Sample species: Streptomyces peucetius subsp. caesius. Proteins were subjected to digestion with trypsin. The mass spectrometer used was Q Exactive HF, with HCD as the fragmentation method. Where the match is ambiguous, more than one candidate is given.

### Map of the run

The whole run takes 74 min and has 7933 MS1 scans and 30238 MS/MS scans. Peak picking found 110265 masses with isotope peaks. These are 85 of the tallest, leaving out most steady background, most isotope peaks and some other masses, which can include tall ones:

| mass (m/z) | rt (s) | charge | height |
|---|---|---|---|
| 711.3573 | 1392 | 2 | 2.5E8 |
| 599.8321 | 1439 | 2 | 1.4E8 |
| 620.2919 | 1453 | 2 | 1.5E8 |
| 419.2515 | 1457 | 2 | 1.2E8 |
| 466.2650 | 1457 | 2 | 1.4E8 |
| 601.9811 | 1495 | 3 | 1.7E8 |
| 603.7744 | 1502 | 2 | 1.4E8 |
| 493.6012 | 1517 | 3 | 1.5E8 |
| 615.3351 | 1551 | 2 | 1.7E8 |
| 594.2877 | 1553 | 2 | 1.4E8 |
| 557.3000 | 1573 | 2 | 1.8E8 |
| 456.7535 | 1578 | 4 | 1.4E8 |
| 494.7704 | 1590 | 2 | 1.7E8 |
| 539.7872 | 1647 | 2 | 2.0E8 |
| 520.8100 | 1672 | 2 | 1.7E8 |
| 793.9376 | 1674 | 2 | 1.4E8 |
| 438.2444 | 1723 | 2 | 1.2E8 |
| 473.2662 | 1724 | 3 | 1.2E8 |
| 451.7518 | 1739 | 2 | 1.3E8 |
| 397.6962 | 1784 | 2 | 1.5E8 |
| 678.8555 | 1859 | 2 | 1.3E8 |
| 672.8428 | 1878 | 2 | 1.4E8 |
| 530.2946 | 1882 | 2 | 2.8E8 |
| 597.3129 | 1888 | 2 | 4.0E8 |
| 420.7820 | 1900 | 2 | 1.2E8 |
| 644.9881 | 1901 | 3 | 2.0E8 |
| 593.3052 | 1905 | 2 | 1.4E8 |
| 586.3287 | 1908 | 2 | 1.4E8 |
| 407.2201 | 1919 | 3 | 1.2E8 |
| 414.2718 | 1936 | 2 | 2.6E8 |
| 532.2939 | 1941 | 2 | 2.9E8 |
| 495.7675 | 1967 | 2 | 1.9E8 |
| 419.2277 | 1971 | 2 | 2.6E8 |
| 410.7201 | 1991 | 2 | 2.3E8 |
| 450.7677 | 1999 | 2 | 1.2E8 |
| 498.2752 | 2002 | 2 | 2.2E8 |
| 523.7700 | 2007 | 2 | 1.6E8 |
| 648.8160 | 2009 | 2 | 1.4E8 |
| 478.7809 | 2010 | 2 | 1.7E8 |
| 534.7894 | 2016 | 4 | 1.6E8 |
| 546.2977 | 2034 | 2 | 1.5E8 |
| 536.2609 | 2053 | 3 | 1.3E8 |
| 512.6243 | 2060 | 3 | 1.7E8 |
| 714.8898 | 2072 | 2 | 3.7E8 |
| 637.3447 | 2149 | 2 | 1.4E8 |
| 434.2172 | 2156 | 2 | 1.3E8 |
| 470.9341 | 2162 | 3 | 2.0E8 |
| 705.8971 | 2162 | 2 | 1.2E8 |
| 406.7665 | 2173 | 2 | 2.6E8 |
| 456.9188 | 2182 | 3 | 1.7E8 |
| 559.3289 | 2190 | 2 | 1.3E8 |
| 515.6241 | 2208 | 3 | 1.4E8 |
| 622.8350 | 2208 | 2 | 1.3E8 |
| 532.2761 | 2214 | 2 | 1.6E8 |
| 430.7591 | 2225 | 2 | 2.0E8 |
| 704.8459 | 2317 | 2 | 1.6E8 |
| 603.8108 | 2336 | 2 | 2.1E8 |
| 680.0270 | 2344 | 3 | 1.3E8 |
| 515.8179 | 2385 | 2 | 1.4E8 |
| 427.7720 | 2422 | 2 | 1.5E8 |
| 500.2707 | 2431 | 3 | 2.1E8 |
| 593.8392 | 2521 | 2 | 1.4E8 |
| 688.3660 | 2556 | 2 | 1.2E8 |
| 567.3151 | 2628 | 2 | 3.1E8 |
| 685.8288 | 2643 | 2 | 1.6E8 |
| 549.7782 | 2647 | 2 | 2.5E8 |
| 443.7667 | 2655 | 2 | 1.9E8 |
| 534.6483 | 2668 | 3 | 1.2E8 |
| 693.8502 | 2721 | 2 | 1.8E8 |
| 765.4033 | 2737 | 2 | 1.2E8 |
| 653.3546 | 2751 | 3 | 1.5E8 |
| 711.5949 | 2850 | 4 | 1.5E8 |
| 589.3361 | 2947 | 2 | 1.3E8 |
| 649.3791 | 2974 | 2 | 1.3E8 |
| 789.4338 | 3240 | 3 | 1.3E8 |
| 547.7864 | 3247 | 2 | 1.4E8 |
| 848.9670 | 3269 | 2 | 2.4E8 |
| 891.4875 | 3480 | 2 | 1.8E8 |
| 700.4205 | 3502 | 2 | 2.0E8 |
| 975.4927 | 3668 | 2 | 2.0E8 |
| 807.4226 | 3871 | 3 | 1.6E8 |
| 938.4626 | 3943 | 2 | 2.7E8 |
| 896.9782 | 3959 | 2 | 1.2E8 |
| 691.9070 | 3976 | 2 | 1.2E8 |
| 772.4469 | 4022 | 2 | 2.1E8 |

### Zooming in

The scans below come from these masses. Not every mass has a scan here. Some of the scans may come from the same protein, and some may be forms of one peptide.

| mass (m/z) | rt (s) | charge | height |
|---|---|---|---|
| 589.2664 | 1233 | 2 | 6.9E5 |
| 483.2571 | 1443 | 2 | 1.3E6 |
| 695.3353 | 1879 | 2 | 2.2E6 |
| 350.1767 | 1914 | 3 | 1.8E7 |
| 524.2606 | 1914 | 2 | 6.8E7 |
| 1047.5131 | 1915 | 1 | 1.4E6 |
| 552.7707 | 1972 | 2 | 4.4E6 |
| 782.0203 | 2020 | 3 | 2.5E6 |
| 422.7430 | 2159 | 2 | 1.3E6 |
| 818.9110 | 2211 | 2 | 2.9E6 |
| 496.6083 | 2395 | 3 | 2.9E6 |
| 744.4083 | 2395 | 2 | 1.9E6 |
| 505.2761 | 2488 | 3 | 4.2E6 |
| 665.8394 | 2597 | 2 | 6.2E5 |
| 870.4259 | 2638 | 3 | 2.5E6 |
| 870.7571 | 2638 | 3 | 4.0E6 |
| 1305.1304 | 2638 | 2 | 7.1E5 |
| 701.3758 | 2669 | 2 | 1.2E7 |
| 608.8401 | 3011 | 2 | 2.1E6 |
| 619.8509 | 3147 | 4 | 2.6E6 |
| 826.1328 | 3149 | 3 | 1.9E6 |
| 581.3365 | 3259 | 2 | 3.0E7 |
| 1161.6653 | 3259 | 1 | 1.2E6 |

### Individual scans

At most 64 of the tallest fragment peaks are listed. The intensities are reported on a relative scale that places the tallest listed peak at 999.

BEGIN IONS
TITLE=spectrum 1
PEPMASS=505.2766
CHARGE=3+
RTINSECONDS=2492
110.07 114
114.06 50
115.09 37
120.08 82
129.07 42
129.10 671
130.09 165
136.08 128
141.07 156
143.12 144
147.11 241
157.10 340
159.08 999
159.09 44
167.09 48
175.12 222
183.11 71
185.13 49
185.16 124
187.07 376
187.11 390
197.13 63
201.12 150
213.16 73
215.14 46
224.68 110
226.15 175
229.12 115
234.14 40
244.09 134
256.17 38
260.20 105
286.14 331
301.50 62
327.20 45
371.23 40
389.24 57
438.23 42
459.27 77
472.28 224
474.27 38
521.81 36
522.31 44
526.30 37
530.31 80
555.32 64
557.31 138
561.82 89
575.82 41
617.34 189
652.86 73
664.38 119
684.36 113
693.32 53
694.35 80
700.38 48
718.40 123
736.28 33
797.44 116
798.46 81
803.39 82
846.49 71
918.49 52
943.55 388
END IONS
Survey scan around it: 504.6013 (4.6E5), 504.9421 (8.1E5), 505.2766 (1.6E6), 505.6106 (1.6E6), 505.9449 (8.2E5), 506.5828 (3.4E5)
Best hit: DAGVEVPKTIDELK
Chance of being right: 0.99
Peak identities: 129.10: y1-H2O, 130.09: y1-NH3, 147.11: y1, 159.08: a2, 187.07: b2, 244.09: b3, 260.20: y2, 286.14: int GVE, 327.20: int PKT, 371.23: y3-H2O, 389.24: y3, 472.28: y8^2+, 521.81: y9^2+, 522.31: y9^2+ isotope, 555.32: int PKTID, 617.34: y5, 664.38: y12^2+, 684.36: b13^2+, 700.38: y6-H2O, 718.40: y6, 846.49: y7, 943.55: y8

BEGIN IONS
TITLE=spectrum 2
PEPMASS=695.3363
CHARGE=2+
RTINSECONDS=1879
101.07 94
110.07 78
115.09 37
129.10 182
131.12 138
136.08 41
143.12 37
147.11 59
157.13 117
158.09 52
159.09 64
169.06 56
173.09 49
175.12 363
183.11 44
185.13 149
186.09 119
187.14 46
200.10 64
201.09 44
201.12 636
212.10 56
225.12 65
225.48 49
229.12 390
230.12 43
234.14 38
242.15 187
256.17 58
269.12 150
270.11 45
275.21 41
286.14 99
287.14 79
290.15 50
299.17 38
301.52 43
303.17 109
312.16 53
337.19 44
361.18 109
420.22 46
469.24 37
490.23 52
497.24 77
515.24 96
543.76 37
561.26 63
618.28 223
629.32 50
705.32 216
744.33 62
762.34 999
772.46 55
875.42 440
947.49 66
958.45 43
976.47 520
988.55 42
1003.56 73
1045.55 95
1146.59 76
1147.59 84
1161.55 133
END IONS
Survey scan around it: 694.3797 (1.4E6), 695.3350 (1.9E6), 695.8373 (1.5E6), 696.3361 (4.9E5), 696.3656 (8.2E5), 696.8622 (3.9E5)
Best hit: DLGQTLGSGAEADR
Chance of being right: 0.99
Peak identities: 101.07: imm. Q, 158.09: y1-NH3, 173.09: int AE-CO, 175.12: y1, 186.09: int GQ, 201.09: int AE, 201.12: a2, 212.10: int QT-H2O, 229.12: b2, 230.12: int QT, 269.12: int GQT-H2O, 286.14: b3, 287.14: int GQT, 290.15: y2, 299.17: int LGQ, 361.18: y3, 490.23: y4, 497.24: b5-H2O, 515.24: b5, 543.76: y11-H2O^2+, 561.26: y5, 618.28: y6, 705.32: y7, 744.33: y8-H2O, 762.34: y8, 875.42: y9, 958.45: y10-H2O, 976.47: y10, 1161.55: y12

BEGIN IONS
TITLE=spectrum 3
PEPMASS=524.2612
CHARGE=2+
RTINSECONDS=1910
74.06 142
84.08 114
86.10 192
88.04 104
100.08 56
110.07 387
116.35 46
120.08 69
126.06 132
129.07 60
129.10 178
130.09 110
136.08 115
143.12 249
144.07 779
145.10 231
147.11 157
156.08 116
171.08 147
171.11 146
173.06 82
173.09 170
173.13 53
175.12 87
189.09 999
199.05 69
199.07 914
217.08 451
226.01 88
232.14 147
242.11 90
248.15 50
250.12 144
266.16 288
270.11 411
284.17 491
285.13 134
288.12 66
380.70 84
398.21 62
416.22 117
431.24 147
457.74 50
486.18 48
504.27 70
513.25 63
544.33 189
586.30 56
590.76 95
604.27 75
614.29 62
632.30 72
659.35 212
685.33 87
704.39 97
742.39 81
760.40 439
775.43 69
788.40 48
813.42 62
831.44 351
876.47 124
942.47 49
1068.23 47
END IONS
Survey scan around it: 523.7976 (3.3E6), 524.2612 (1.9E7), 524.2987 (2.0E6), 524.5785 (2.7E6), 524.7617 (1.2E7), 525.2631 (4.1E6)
Best hit: DTATDLFHK
Chance of being right: 0.99
Peak identities: 74.06: imm. T, 84.08: imm. K-NH3, 86.10: imm. L/I, 88.04: a1, 110.07: imm. H, 120.08: imm. F, 129.10: y1-H2O, 130.09: y1-NH3, 145.10: int TA-CO, 147.11: y1, 173.09: int TA, 189.09: a2, 199.07: b2-H2O, 217.08: b2, 266.16: y2-H2O, 270.11: b3-H2O, 284.17: y2, 285.13: int FH, 288.12: b3, 380.70: y6^2+, 416.22: y7^2+, 431.24: y3, 457.74: y8-H2O^2+, 486.18: b5-H2O, 513.25: int DLFH, 544.33: y4, 659.35: y5, 742.39: y6-H2O, 760.40: y6, 813.42: y7-H2O, 831.44: y7

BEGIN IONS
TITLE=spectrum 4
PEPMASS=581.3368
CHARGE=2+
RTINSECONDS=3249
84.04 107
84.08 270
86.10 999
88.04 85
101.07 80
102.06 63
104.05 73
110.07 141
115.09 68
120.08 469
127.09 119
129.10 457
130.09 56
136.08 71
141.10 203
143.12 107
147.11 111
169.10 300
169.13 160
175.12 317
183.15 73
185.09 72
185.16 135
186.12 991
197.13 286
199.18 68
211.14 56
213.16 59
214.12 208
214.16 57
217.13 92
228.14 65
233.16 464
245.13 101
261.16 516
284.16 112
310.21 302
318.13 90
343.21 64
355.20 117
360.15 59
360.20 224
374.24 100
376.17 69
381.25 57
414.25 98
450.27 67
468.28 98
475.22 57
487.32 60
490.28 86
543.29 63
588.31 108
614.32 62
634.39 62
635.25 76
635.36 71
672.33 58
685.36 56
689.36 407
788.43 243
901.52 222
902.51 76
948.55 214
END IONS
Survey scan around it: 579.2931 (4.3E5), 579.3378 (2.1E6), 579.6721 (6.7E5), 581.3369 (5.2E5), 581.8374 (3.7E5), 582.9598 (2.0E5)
Best hit: LFLVTLDGQR
Chance of being right: 0.98
Peak identities: 84.04: imm. Q-NH3, 86.10: imm. L/I, 88.04: imm. D, 101.07: imm. Q, 120.08: imm. F, 175.12: y1, 233.16: a2, 261.16: b2, 360.20: y3, 374.24: b3, 475.22: y4, 588.31: y5, 672.33: y6-NH3, 689.36: y6, 788.43: y7, 901.52: y8

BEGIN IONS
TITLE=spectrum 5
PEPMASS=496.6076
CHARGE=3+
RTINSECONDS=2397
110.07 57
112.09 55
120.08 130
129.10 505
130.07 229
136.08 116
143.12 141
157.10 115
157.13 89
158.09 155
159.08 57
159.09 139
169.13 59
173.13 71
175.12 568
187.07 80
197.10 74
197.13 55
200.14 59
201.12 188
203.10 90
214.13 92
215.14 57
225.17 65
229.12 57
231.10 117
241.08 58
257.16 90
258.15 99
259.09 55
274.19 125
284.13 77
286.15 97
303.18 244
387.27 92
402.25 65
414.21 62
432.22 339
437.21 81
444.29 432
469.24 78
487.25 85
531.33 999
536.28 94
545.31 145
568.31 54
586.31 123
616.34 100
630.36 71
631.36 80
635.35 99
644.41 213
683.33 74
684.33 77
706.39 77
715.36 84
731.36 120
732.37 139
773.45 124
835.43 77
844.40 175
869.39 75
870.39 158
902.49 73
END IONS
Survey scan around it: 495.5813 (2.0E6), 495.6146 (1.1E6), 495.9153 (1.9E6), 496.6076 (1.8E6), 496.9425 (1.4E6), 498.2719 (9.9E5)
Best hit: AKGETVEEISGLVR
Chance of being right: 0.98
Peak identities: 112.09: imm. R-NH3, 120.08: b3-H2O^2+, 158.09: y1-NH3, 159.08: int GE-CO, 173.13: int TV-CO, 175.12: y1, 187.07: int GE, 200.14: b2, 201.12: int TV, 203.10: int ET-CO, 229.12: int VE, 231.10: int ET, 241.08: int EE-H2O, 257.16: b3, 258.15: int ISG, 259.09: int EE, 274.19: y2, 387.27: y3, 444.29: y4, 469.24: b5-H2O, 487.25: b5, 531.33: y5, 568.31: b6-H2O, 586.31: b6, 644.41: y6, 715.36: b7, 773.45: y7, 844.40: b8, 902.49: y8
Likely also present: GRPADWADAIEAGR [z=3] - 214.13: b2, 303.18: y3, 432.22: y4, 545.31: y5, 616.34: y6, 683.33: b6, 731.36: y7, 869.39: b8

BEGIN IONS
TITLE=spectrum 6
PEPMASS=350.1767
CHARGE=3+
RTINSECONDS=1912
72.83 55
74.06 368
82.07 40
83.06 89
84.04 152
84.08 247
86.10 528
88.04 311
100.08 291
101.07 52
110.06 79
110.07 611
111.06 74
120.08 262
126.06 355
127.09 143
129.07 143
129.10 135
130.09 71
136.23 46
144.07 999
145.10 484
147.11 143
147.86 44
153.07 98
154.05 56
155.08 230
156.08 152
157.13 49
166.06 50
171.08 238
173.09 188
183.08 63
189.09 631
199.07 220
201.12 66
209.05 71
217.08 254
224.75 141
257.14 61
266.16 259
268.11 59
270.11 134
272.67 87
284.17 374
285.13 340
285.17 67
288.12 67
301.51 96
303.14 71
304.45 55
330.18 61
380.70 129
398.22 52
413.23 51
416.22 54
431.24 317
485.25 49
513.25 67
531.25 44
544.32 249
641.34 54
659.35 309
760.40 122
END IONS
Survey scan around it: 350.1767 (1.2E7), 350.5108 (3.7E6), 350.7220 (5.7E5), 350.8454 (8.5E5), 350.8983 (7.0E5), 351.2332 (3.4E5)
Best hit: DTATDLFHK isolated at M+1
Chance of being right: 0.99
Peak identities: 74.06: y1^2+, 84.08: imm. K-NH3, 86.10: imm. L/I, 88.04: a1, 110.07: imm. H, 120.08: imm. F, 129.10: y1-H2O, 130.09: y1-NH3, 145.10: int TA-CO, 147.11: y1, 155.08: int TA-H2O, 173.09: int TA, 189.09: a2, 199.07: b2-H2O, 217.08: b2, 257.14: int FH-CO, 266.16: y2-H2O, 270.11: b3-H2O, 272.67: y4^2+, 284.17: y2, 285.13: int FH, 288.12: b3, 330.18: y5^2+, 380.70: y6^2+, 398.22: int LFH, 413.23: y3-H2O, 416.22: y7^2+, 431.24: y3, 513.25: int DLFH, 544.32: y4, 641.34: y5-H2O, 659.35: y5, 760.40: y6

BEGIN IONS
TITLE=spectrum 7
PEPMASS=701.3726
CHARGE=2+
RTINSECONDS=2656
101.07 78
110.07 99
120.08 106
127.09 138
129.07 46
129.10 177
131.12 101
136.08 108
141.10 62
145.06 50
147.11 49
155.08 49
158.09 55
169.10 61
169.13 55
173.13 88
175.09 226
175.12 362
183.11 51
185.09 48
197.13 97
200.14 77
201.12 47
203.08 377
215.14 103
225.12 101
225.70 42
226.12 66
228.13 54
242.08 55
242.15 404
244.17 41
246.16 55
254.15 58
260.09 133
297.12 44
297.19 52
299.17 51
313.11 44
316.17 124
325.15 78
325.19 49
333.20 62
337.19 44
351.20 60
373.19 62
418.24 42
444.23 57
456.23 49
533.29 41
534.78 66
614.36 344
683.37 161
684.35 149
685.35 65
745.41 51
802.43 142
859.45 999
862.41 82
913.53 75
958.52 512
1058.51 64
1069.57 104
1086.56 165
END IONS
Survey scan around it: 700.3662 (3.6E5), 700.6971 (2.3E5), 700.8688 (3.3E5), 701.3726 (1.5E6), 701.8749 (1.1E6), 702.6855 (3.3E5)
Best hit: AMIQVGGMPVATAR
Chance of being right: 0.99
Peak identities: 101.07: imm. Q, 158.09: y1-NH3, 169.13: int PV-CO, 175.09: a2, 175.12: y1, 197.13: int PV, 200.14: int QV-CO, 203.08: b2, 228.13: int QV, 242.15: int IQ, 246.16: y2, 316.17: b3, 373.19: int MIQ, 418.24: y4, 444.23: b4, 534.78: y11-H2O^2+, 614.36: y6, 745.41: y7, 802.43: y8, 859.45: y9, 958.52: y10, 1086.56: y11

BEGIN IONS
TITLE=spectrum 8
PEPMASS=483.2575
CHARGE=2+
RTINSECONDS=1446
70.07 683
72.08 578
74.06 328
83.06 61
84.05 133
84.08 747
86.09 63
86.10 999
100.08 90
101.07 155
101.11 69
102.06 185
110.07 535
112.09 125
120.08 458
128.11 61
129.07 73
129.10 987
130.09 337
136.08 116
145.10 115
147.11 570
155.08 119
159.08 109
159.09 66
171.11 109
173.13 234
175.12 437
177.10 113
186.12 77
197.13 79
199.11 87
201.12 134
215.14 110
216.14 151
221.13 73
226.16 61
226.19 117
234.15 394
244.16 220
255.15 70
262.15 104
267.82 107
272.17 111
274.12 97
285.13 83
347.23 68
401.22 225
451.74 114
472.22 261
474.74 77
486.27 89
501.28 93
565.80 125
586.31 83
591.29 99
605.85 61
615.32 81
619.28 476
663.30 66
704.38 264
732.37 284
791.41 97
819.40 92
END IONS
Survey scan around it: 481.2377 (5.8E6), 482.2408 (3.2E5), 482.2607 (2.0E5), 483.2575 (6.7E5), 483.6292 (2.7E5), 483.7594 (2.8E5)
Best hit: RGEEFLSK
Chance of being right: 0.55
Peak identities: 84.05: imm. E-H2O, 84.08: imm. K-NH3, 86.10: imm. L/I, 101.11: imm. K, 102.06: imm. E, 112.09: imm. R-NH3, 120.08: imm. F, 129.10: y1-H2O, 130.09: y1-NH3, 147.11: y1, 216.14: y2-H2O, 234.15: y2, 347.23: y3, 472.22: b4, 474.74: parent-NH3^2+, 591.29: a5, 619.28: b5, 704.38: a6, 732.37: b6, 791.41: a7, 819.40: b7

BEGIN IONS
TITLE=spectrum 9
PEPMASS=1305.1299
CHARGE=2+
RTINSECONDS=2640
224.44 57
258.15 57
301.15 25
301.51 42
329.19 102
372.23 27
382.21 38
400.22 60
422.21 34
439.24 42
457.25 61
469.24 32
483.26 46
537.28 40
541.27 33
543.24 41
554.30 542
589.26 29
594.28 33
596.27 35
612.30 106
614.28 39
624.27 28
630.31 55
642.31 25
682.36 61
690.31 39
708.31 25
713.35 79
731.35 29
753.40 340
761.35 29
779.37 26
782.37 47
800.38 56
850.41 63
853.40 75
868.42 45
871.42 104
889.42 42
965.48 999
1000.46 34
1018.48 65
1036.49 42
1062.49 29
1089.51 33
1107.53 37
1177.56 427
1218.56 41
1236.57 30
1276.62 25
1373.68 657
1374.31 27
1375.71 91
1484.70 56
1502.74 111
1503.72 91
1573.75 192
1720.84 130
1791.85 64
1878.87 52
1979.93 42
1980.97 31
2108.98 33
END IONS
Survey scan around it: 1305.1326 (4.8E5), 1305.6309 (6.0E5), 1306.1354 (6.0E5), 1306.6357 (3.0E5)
Best hit: TGVAATETSAFAEPVPDPDAQPGAGRP
Chance of being right: 0.99
Peak identities: 258.15: b3, 329.19: y3, 382.21: b5-H2O, 400.22: b5, 439.24: int PGAGR, 457.25: y5, 483.26: b6-H2O, 537.28: y6-NH3, 554.30: y6, 612.30: b7-H2O, 630.31: b7, 682.36: y7, 713.35: b8-H2O, 731.35: b8, 753.40: y8, 800.38: b9-H2O, 850.41: y9-H2O, 868.42: y9, 871.42: b10-H2O, 889.42: b10, 965.48: y10, 1018.48: b11-H2O, 1036.49: b11, 1062.49: y11-H2O, 1089.51: b12-H2O, 1107.53: b12, 1177.56: y12, 1218.56: b13-H2O, 1236.57: b13, 1276.62: y13, 1373.68: y14, 1484.70: y15-H2O, 1502.74: y15, 1573.75: y16, 1720.84: y17, 1791.85: y18, 1878.87: y19, 1979.93: y20, 2108.98: y21

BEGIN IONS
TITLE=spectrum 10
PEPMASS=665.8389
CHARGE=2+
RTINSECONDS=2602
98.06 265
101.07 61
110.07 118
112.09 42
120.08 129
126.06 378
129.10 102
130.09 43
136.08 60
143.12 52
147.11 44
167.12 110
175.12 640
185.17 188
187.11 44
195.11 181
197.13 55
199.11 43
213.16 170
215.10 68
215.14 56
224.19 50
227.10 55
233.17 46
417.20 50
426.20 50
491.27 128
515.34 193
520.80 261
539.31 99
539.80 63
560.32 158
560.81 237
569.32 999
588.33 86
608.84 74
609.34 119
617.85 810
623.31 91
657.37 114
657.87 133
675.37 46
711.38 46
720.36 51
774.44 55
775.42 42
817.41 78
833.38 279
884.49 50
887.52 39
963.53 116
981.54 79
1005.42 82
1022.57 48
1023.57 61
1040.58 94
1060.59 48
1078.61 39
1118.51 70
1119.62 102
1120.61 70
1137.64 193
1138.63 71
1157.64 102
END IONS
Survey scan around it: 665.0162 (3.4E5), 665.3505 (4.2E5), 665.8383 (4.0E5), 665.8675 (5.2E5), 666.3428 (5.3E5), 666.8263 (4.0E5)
Best hit: VLLGDPESDMVR
Chance of being right: 0.70
Peak identities: 112.09: imm. R-NH3, 175.12: y1, 185.17: a2, 213.16: b2, 417.20: y7^2+, 833.38: y7, 1005.42: y9, 1118.51: y10

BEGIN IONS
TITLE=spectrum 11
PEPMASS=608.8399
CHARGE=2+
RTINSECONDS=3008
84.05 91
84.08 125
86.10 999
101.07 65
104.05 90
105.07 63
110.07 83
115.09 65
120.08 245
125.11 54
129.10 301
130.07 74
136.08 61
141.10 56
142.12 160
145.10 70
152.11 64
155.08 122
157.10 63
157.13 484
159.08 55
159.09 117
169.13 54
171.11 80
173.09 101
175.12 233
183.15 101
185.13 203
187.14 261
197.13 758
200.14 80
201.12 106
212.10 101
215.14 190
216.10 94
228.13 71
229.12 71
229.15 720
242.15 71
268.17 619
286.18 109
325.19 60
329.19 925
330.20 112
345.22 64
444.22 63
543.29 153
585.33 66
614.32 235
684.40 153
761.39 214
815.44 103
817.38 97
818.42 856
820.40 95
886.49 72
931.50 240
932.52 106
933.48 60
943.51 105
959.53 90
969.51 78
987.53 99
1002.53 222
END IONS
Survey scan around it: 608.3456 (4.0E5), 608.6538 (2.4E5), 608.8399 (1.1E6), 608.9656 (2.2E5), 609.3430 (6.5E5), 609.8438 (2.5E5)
Best hit: LTALGFAVDGPR
Chance of being right: 0.99
Peak identities: 86.10: imm. L/I, 120.08: imm. F, 145.10: int TA-CO, 155.08: int GP, 157.13: int AL-CO, 171.11: int LG, 173.09: int TA, 175.12: y1, 185.13: int AL, 187.14: a2, 197.13: b2-H2O, 215.14: b2, 242.15: int ALG, 268.17: b3-H2O, 286.18: b3, 329.19: y3, 444.22: y4, 543.29: y5, 585.33: b6-H2O, 614.32: y6, 761.39: y7, 818.42: y8, 931.50: y9, 1002.53: y10

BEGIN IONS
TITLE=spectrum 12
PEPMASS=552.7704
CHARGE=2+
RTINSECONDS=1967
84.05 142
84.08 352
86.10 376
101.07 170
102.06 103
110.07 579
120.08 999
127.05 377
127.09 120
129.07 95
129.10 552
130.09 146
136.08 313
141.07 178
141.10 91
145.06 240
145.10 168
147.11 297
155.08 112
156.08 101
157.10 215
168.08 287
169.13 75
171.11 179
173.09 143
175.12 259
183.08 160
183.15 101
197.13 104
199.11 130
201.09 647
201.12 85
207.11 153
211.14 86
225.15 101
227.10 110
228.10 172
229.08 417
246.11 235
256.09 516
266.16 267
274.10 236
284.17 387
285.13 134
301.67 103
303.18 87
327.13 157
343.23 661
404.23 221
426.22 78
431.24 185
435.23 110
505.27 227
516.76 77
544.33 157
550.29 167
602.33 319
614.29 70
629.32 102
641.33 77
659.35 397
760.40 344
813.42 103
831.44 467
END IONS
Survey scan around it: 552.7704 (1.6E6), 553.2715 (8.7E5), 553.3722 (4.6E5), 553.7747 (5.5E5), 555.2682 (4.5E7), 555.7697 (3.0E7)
Compared with scan 3, this peptide measures about 57.02 Da heavier. Shared peaks include that scan's y1, y2, y3, y4, y5, y6 and y7. Moved by the same mass: that scan's b2 to 274.10.
Best hit: (+57.02)-DTATDLFHK
Chance of being right: 0.55
Also possible: D(+57.02)TATDLFHK 0.15
The site of the modification is ambiguous.
Peak identities, taking the likeliest candidate: 84.08: imm. K-NH3, 86.10: imm. L/I, 110.07: imm. H, 120.08: imm. F, 129.10: y1-H2O, 130.09: y1-NH3, 145.06: a1, 147.11: y1, 246.11: a2, 256.09: b2-H2O, 266.16: y2-H2O, 274.10: b2, 284.17: y2, 327.13: b3-H2O, 431.24: y3, 544.33: y4, 659.35: y5, 760.40: y6, 813.42: y7-H2O, 831.44: y7

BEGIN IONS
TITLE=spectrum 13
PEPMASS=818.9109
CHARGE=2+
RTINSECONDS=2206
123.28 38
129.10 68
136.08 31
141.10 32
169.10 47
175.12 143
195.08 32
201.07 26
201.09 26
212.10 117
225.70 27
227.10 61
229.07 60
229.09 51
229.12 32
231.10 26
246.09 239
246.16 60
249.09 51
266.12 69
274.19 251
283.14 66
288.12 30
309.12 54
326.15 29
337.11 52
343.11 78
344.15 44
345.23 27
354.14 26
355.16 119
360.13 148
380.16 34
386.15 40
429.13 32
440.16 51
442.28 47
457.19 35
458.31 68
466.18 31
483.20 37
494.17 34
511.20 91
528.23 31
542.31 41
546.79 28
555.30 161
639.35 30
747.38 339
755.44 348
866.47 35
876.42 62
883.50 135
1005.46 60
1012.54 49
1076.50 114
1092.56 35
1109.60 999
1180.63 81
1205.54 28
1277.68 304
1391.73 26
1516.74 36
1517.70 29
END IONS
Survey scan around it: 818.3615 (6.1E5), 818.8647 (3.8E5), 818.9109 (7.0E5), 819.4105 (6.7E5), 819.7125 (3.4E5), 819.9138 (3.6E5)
Best hit: MNNPAPEQPAELVAR
Chance of being right: 0.99
Peak identities: 141.10: int PA-CO, 169.10: int PA, 175.12: y1, 201.09: int AE, 212.10: int NP, 227.10: int PE, 229.07: b2-NH3, 229.09: int NN, 246.09: b2, 246.16: y2, 283.14: int NPA, 326.15: int NNP, 343.11: b3-NH3, 345.23: y3, 355.16: int PEQ, 360.13: b3, 440.16: b4-NH3, 457.19: b4, 458.31: y4, 511.20: b5-NH3, 528.23: b5, 546.79: y10-NH3^2+, 555.30: y10^2+, 639.35: y12^2+, 755.44: y7, 866.47: y8-NH3, 883.50: y8, 1012.54: y9, 1109.60: y10, 1180.63: y11, 1277.68: y12, 1391.73: y13

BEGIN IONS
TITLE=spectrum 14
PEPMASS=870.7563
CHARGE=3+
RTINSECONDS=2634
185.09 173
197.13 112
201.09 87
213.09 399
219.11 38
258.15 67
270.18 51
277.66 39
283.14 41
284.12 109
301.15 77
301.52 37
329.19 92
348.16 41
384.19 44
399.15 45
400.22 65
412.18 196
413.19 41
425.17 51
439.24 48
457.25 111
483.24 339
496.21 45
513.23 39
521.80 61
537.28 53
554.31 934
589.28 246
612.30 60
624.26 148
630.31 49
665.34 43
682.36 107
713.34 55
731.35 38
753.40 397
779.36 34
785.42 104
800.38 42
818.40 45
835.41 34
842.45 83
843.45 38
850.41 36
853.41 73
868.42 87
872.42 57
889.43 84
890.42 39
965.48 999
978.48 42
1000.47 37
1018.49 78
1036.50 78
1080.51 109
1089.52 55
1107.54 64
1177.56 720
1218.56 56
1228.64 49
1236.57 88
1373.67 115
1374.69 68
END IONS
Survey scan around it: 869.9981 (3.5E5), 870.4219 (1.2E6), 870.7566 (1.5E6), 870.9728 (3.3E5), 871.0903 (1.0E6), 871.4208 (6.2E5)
Best hit: TGVAATETSAFAEPVPDPDAQPGAGRP isolated at M+1
Chance of being right: 0.99
Peak identities: 185.09: int PD-CO, 197.13: int PV, 201.09: int AE, 213.09: int PD, 219.11: int AF, 258.15: b3, 277.66: y6^2+, 283.14: int QPG, 284.12: int PDA, 329.19: y3, 348.16: int FAE, 399.15: int DPDA, 400.22: b5, 412.18: int PDAQ, 425.17: int PDPD, 439.24: int PGAGR, 457.25: y5, 483.24: y10^2+, 496.21: int PDPDA, 537.28: y6-NH3, 554.31: y6, 589.28: y12^2+, 612.30: b7-H2O, 624.26: int PDPDAQ, 630.31: b7, 665.34: y7-NH3, 682.36: y7, 713.34: b8-H2O, 731.35: b8, 753.40: y8, 800.38: b9-H2O, 818.40: b9, 850.41: y9-H2O, 868.42: y9, 889.43: b10, 965.48: y10, 1018.49: b11-H2O, 1036.50: b11, 1080.51: y11, 1089.52: b12-H2O, 1107.54: b12, 1177.56: y12, 1218.56: b13-H2O, 1236.57: b13, 1373.67: y14

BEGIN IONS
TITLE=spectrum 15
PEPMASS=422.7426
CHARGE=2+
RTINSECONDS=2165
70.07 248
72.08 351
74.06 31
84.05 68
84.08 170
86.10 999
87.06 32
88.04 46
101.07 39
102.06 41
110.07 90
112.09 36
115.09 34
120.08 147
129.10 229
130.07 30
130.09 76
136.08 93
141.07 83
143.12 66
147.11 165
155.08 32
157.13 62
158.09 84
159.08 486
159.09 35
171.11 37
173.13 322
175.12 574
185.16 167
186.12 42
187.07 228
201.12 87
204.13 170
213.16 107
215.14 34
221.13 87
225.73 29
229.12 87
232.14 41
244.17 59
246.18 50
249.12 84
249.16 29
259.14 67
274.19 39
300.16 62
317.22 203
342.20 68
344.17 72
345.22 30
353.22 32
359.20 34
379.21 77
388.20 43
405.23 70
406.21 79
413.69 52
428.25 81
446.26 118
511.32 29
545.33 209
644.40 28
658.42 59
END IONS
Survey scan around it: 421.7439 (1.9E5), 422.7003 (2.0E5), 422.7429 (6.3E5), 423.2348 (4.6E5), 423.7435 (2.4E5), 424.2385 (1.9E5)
Best hit: DALVELGK
Chance of being right: 0.99
Peak identities: 72.08: imm. V, 84.05: imm. E-H2O, 84.08: imm. K-NH3, 86.10: imm. L/I, 88.04: a1, 102.06: imm. E, 129.10: y1-H2O, 130.09: y1-NH3, 143.12: int LG-CO, 147.11: y1, 159.08: a2, 171.11: int LG, 185.16: int LV-CO, 186.12: y2-H2O, 187.07: b2, 201.12: int VE-CO, 204.13: y2, 213.16: int LV, 229.12: int VE, 300.16: b3, 317.22: y3, 342.20: int LVE, 428.25: y4-H2O, 446.26: y4, 545.33: y5, 658.42: y6

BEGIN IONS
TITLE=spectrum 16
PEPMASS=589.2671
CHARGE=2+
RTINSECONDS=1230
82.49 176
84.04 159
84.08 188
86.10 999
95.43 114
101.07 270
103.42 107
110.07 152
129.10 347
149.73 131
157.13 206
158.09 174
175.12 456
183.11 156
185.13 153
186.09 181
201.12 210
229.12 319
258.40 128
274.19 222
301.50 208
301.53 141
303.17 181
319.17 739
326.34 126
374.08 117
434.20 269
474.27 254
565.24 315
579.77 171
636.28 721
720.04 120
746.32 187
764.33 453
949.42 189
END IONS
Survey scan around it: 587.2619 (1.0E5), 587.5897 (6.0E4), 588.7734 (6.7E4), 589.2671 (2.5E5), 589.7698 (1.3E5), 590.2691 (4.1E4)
Best hit: LDGQQAMDGSR
Chance of being right: 0.99
Peak identities: 84.04: imm. Q-NH3, 86.10: imm. L/I, 101.07: imm. Q, 158.09: y1-NH3, 175.12: y1, 186.09: int GQ, 201.12: a2, 229.12: b2, 319.17: y3, 434.20: y4, 565.24: y5, 636.28: y6, 746.32: y7-H2O, 764.33: y7, 949.42: y9

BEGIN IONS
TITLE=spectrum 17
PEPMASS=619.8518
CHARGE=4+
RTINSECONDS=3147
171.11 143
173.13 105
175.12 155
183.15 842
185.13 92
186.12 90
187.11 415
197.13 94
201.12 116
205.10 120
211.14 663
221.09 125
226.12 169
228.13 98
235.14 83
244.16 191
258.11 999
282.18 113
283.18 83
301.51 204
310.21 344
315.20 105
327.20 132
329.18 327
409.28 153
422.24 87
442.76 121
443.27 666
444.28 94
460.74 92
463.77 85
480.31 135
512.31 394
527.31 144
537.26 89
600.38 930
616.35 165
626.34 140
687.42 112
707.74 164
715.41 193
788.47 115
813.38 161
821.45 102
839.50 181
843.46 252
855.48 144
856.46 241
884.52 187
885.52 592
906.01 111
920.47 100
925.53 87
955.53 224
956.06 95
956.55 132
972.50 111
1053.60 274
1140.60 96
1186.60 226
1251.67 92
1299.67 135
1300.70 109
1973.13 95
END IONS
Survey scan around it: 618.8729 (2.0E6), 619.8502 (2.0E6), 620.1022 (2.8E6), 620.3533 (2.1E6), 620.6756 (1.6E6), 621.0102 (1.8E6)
Best hit: AADVPIVVAVNKIDVEGADPTKVR
Chance of being right: 0.90
Peak identities: 175.12: y1, 258.11: b3, 310.21: int VPI, 327.20: int PTK, 422.24: y8^2+, 480.31: int PIVVA, 600.38: y5, 715.41: y6, 843.46: y8, 856.46: y16^2+, 906.01: y17^2+, 955.53: y18^2+, 972.50: y9, 1186.60: y11, 1299.67: y12

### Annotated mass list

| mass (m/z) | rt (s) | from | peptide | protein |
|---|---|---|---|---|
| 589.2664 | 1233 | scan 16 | LDGQQAMDGSR | - |
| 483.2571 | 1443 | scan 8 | RGEEFLSK (uncertain) | - |
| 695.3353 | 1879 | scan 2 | DLGQTLGSGAEADR | - |
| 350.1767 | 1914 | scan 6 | DTATDLFHK isolated at M+1 | - |
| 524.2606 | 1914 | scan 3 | DTATDLFHK | - |
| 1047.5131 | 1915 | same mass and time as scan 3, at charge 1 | DTATDLFHK | - |
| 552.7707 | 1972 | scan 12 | (+57.02)-DTATDLFHK (uncertain) | - |
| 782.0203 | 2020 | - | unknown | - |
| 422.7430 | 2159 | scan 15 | DALVELGK | - |
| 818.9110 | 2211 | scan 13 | MNNPAPEQPAELVAR | - |
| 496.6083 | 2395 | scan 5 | AKGETVEEISGLVR | - |
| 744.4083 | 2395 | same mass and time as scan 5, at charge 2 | AKGETVEEISGLVR | - |
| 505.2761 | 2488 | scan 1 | DAGVEVPKTIDELK | - |
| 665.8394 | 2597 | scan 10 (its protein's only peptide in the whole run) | VLLGDPESDMVR (uncertain) | Helix-turn-helix domain-containing protein (A0ABY6I6N3), if the peptide is right (rests on one peptide) |
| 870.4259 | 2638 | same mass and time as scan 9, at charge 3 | TGVAATETSAFAEPVPDPDAQPGAGRP | - |
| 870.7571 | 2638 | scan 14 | TGVAATETSAFAEPVPDPDAQPGAGRP isolated at M+1 | - |
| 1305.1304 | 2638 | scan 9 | TGVAATETSAFAEPVPDPDAQPGAGRP | - |
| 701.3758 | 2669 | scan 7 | AMIQVGGMPVATAR | - |
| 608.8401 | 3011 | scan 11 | LTALGFAVDGPR | - |
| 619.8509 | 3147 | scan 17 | AADVPIVVAVNKIDVEGADPTKVR | - |
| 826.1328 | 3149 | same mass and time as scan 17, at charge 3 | AADVPIVVAVNKIDVEGADPTKVR | - |
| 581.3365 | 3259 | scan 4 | LFLVTLDGQR | - |
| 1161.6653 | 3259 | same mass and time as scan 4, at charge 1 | LFLVTLDGQR | - |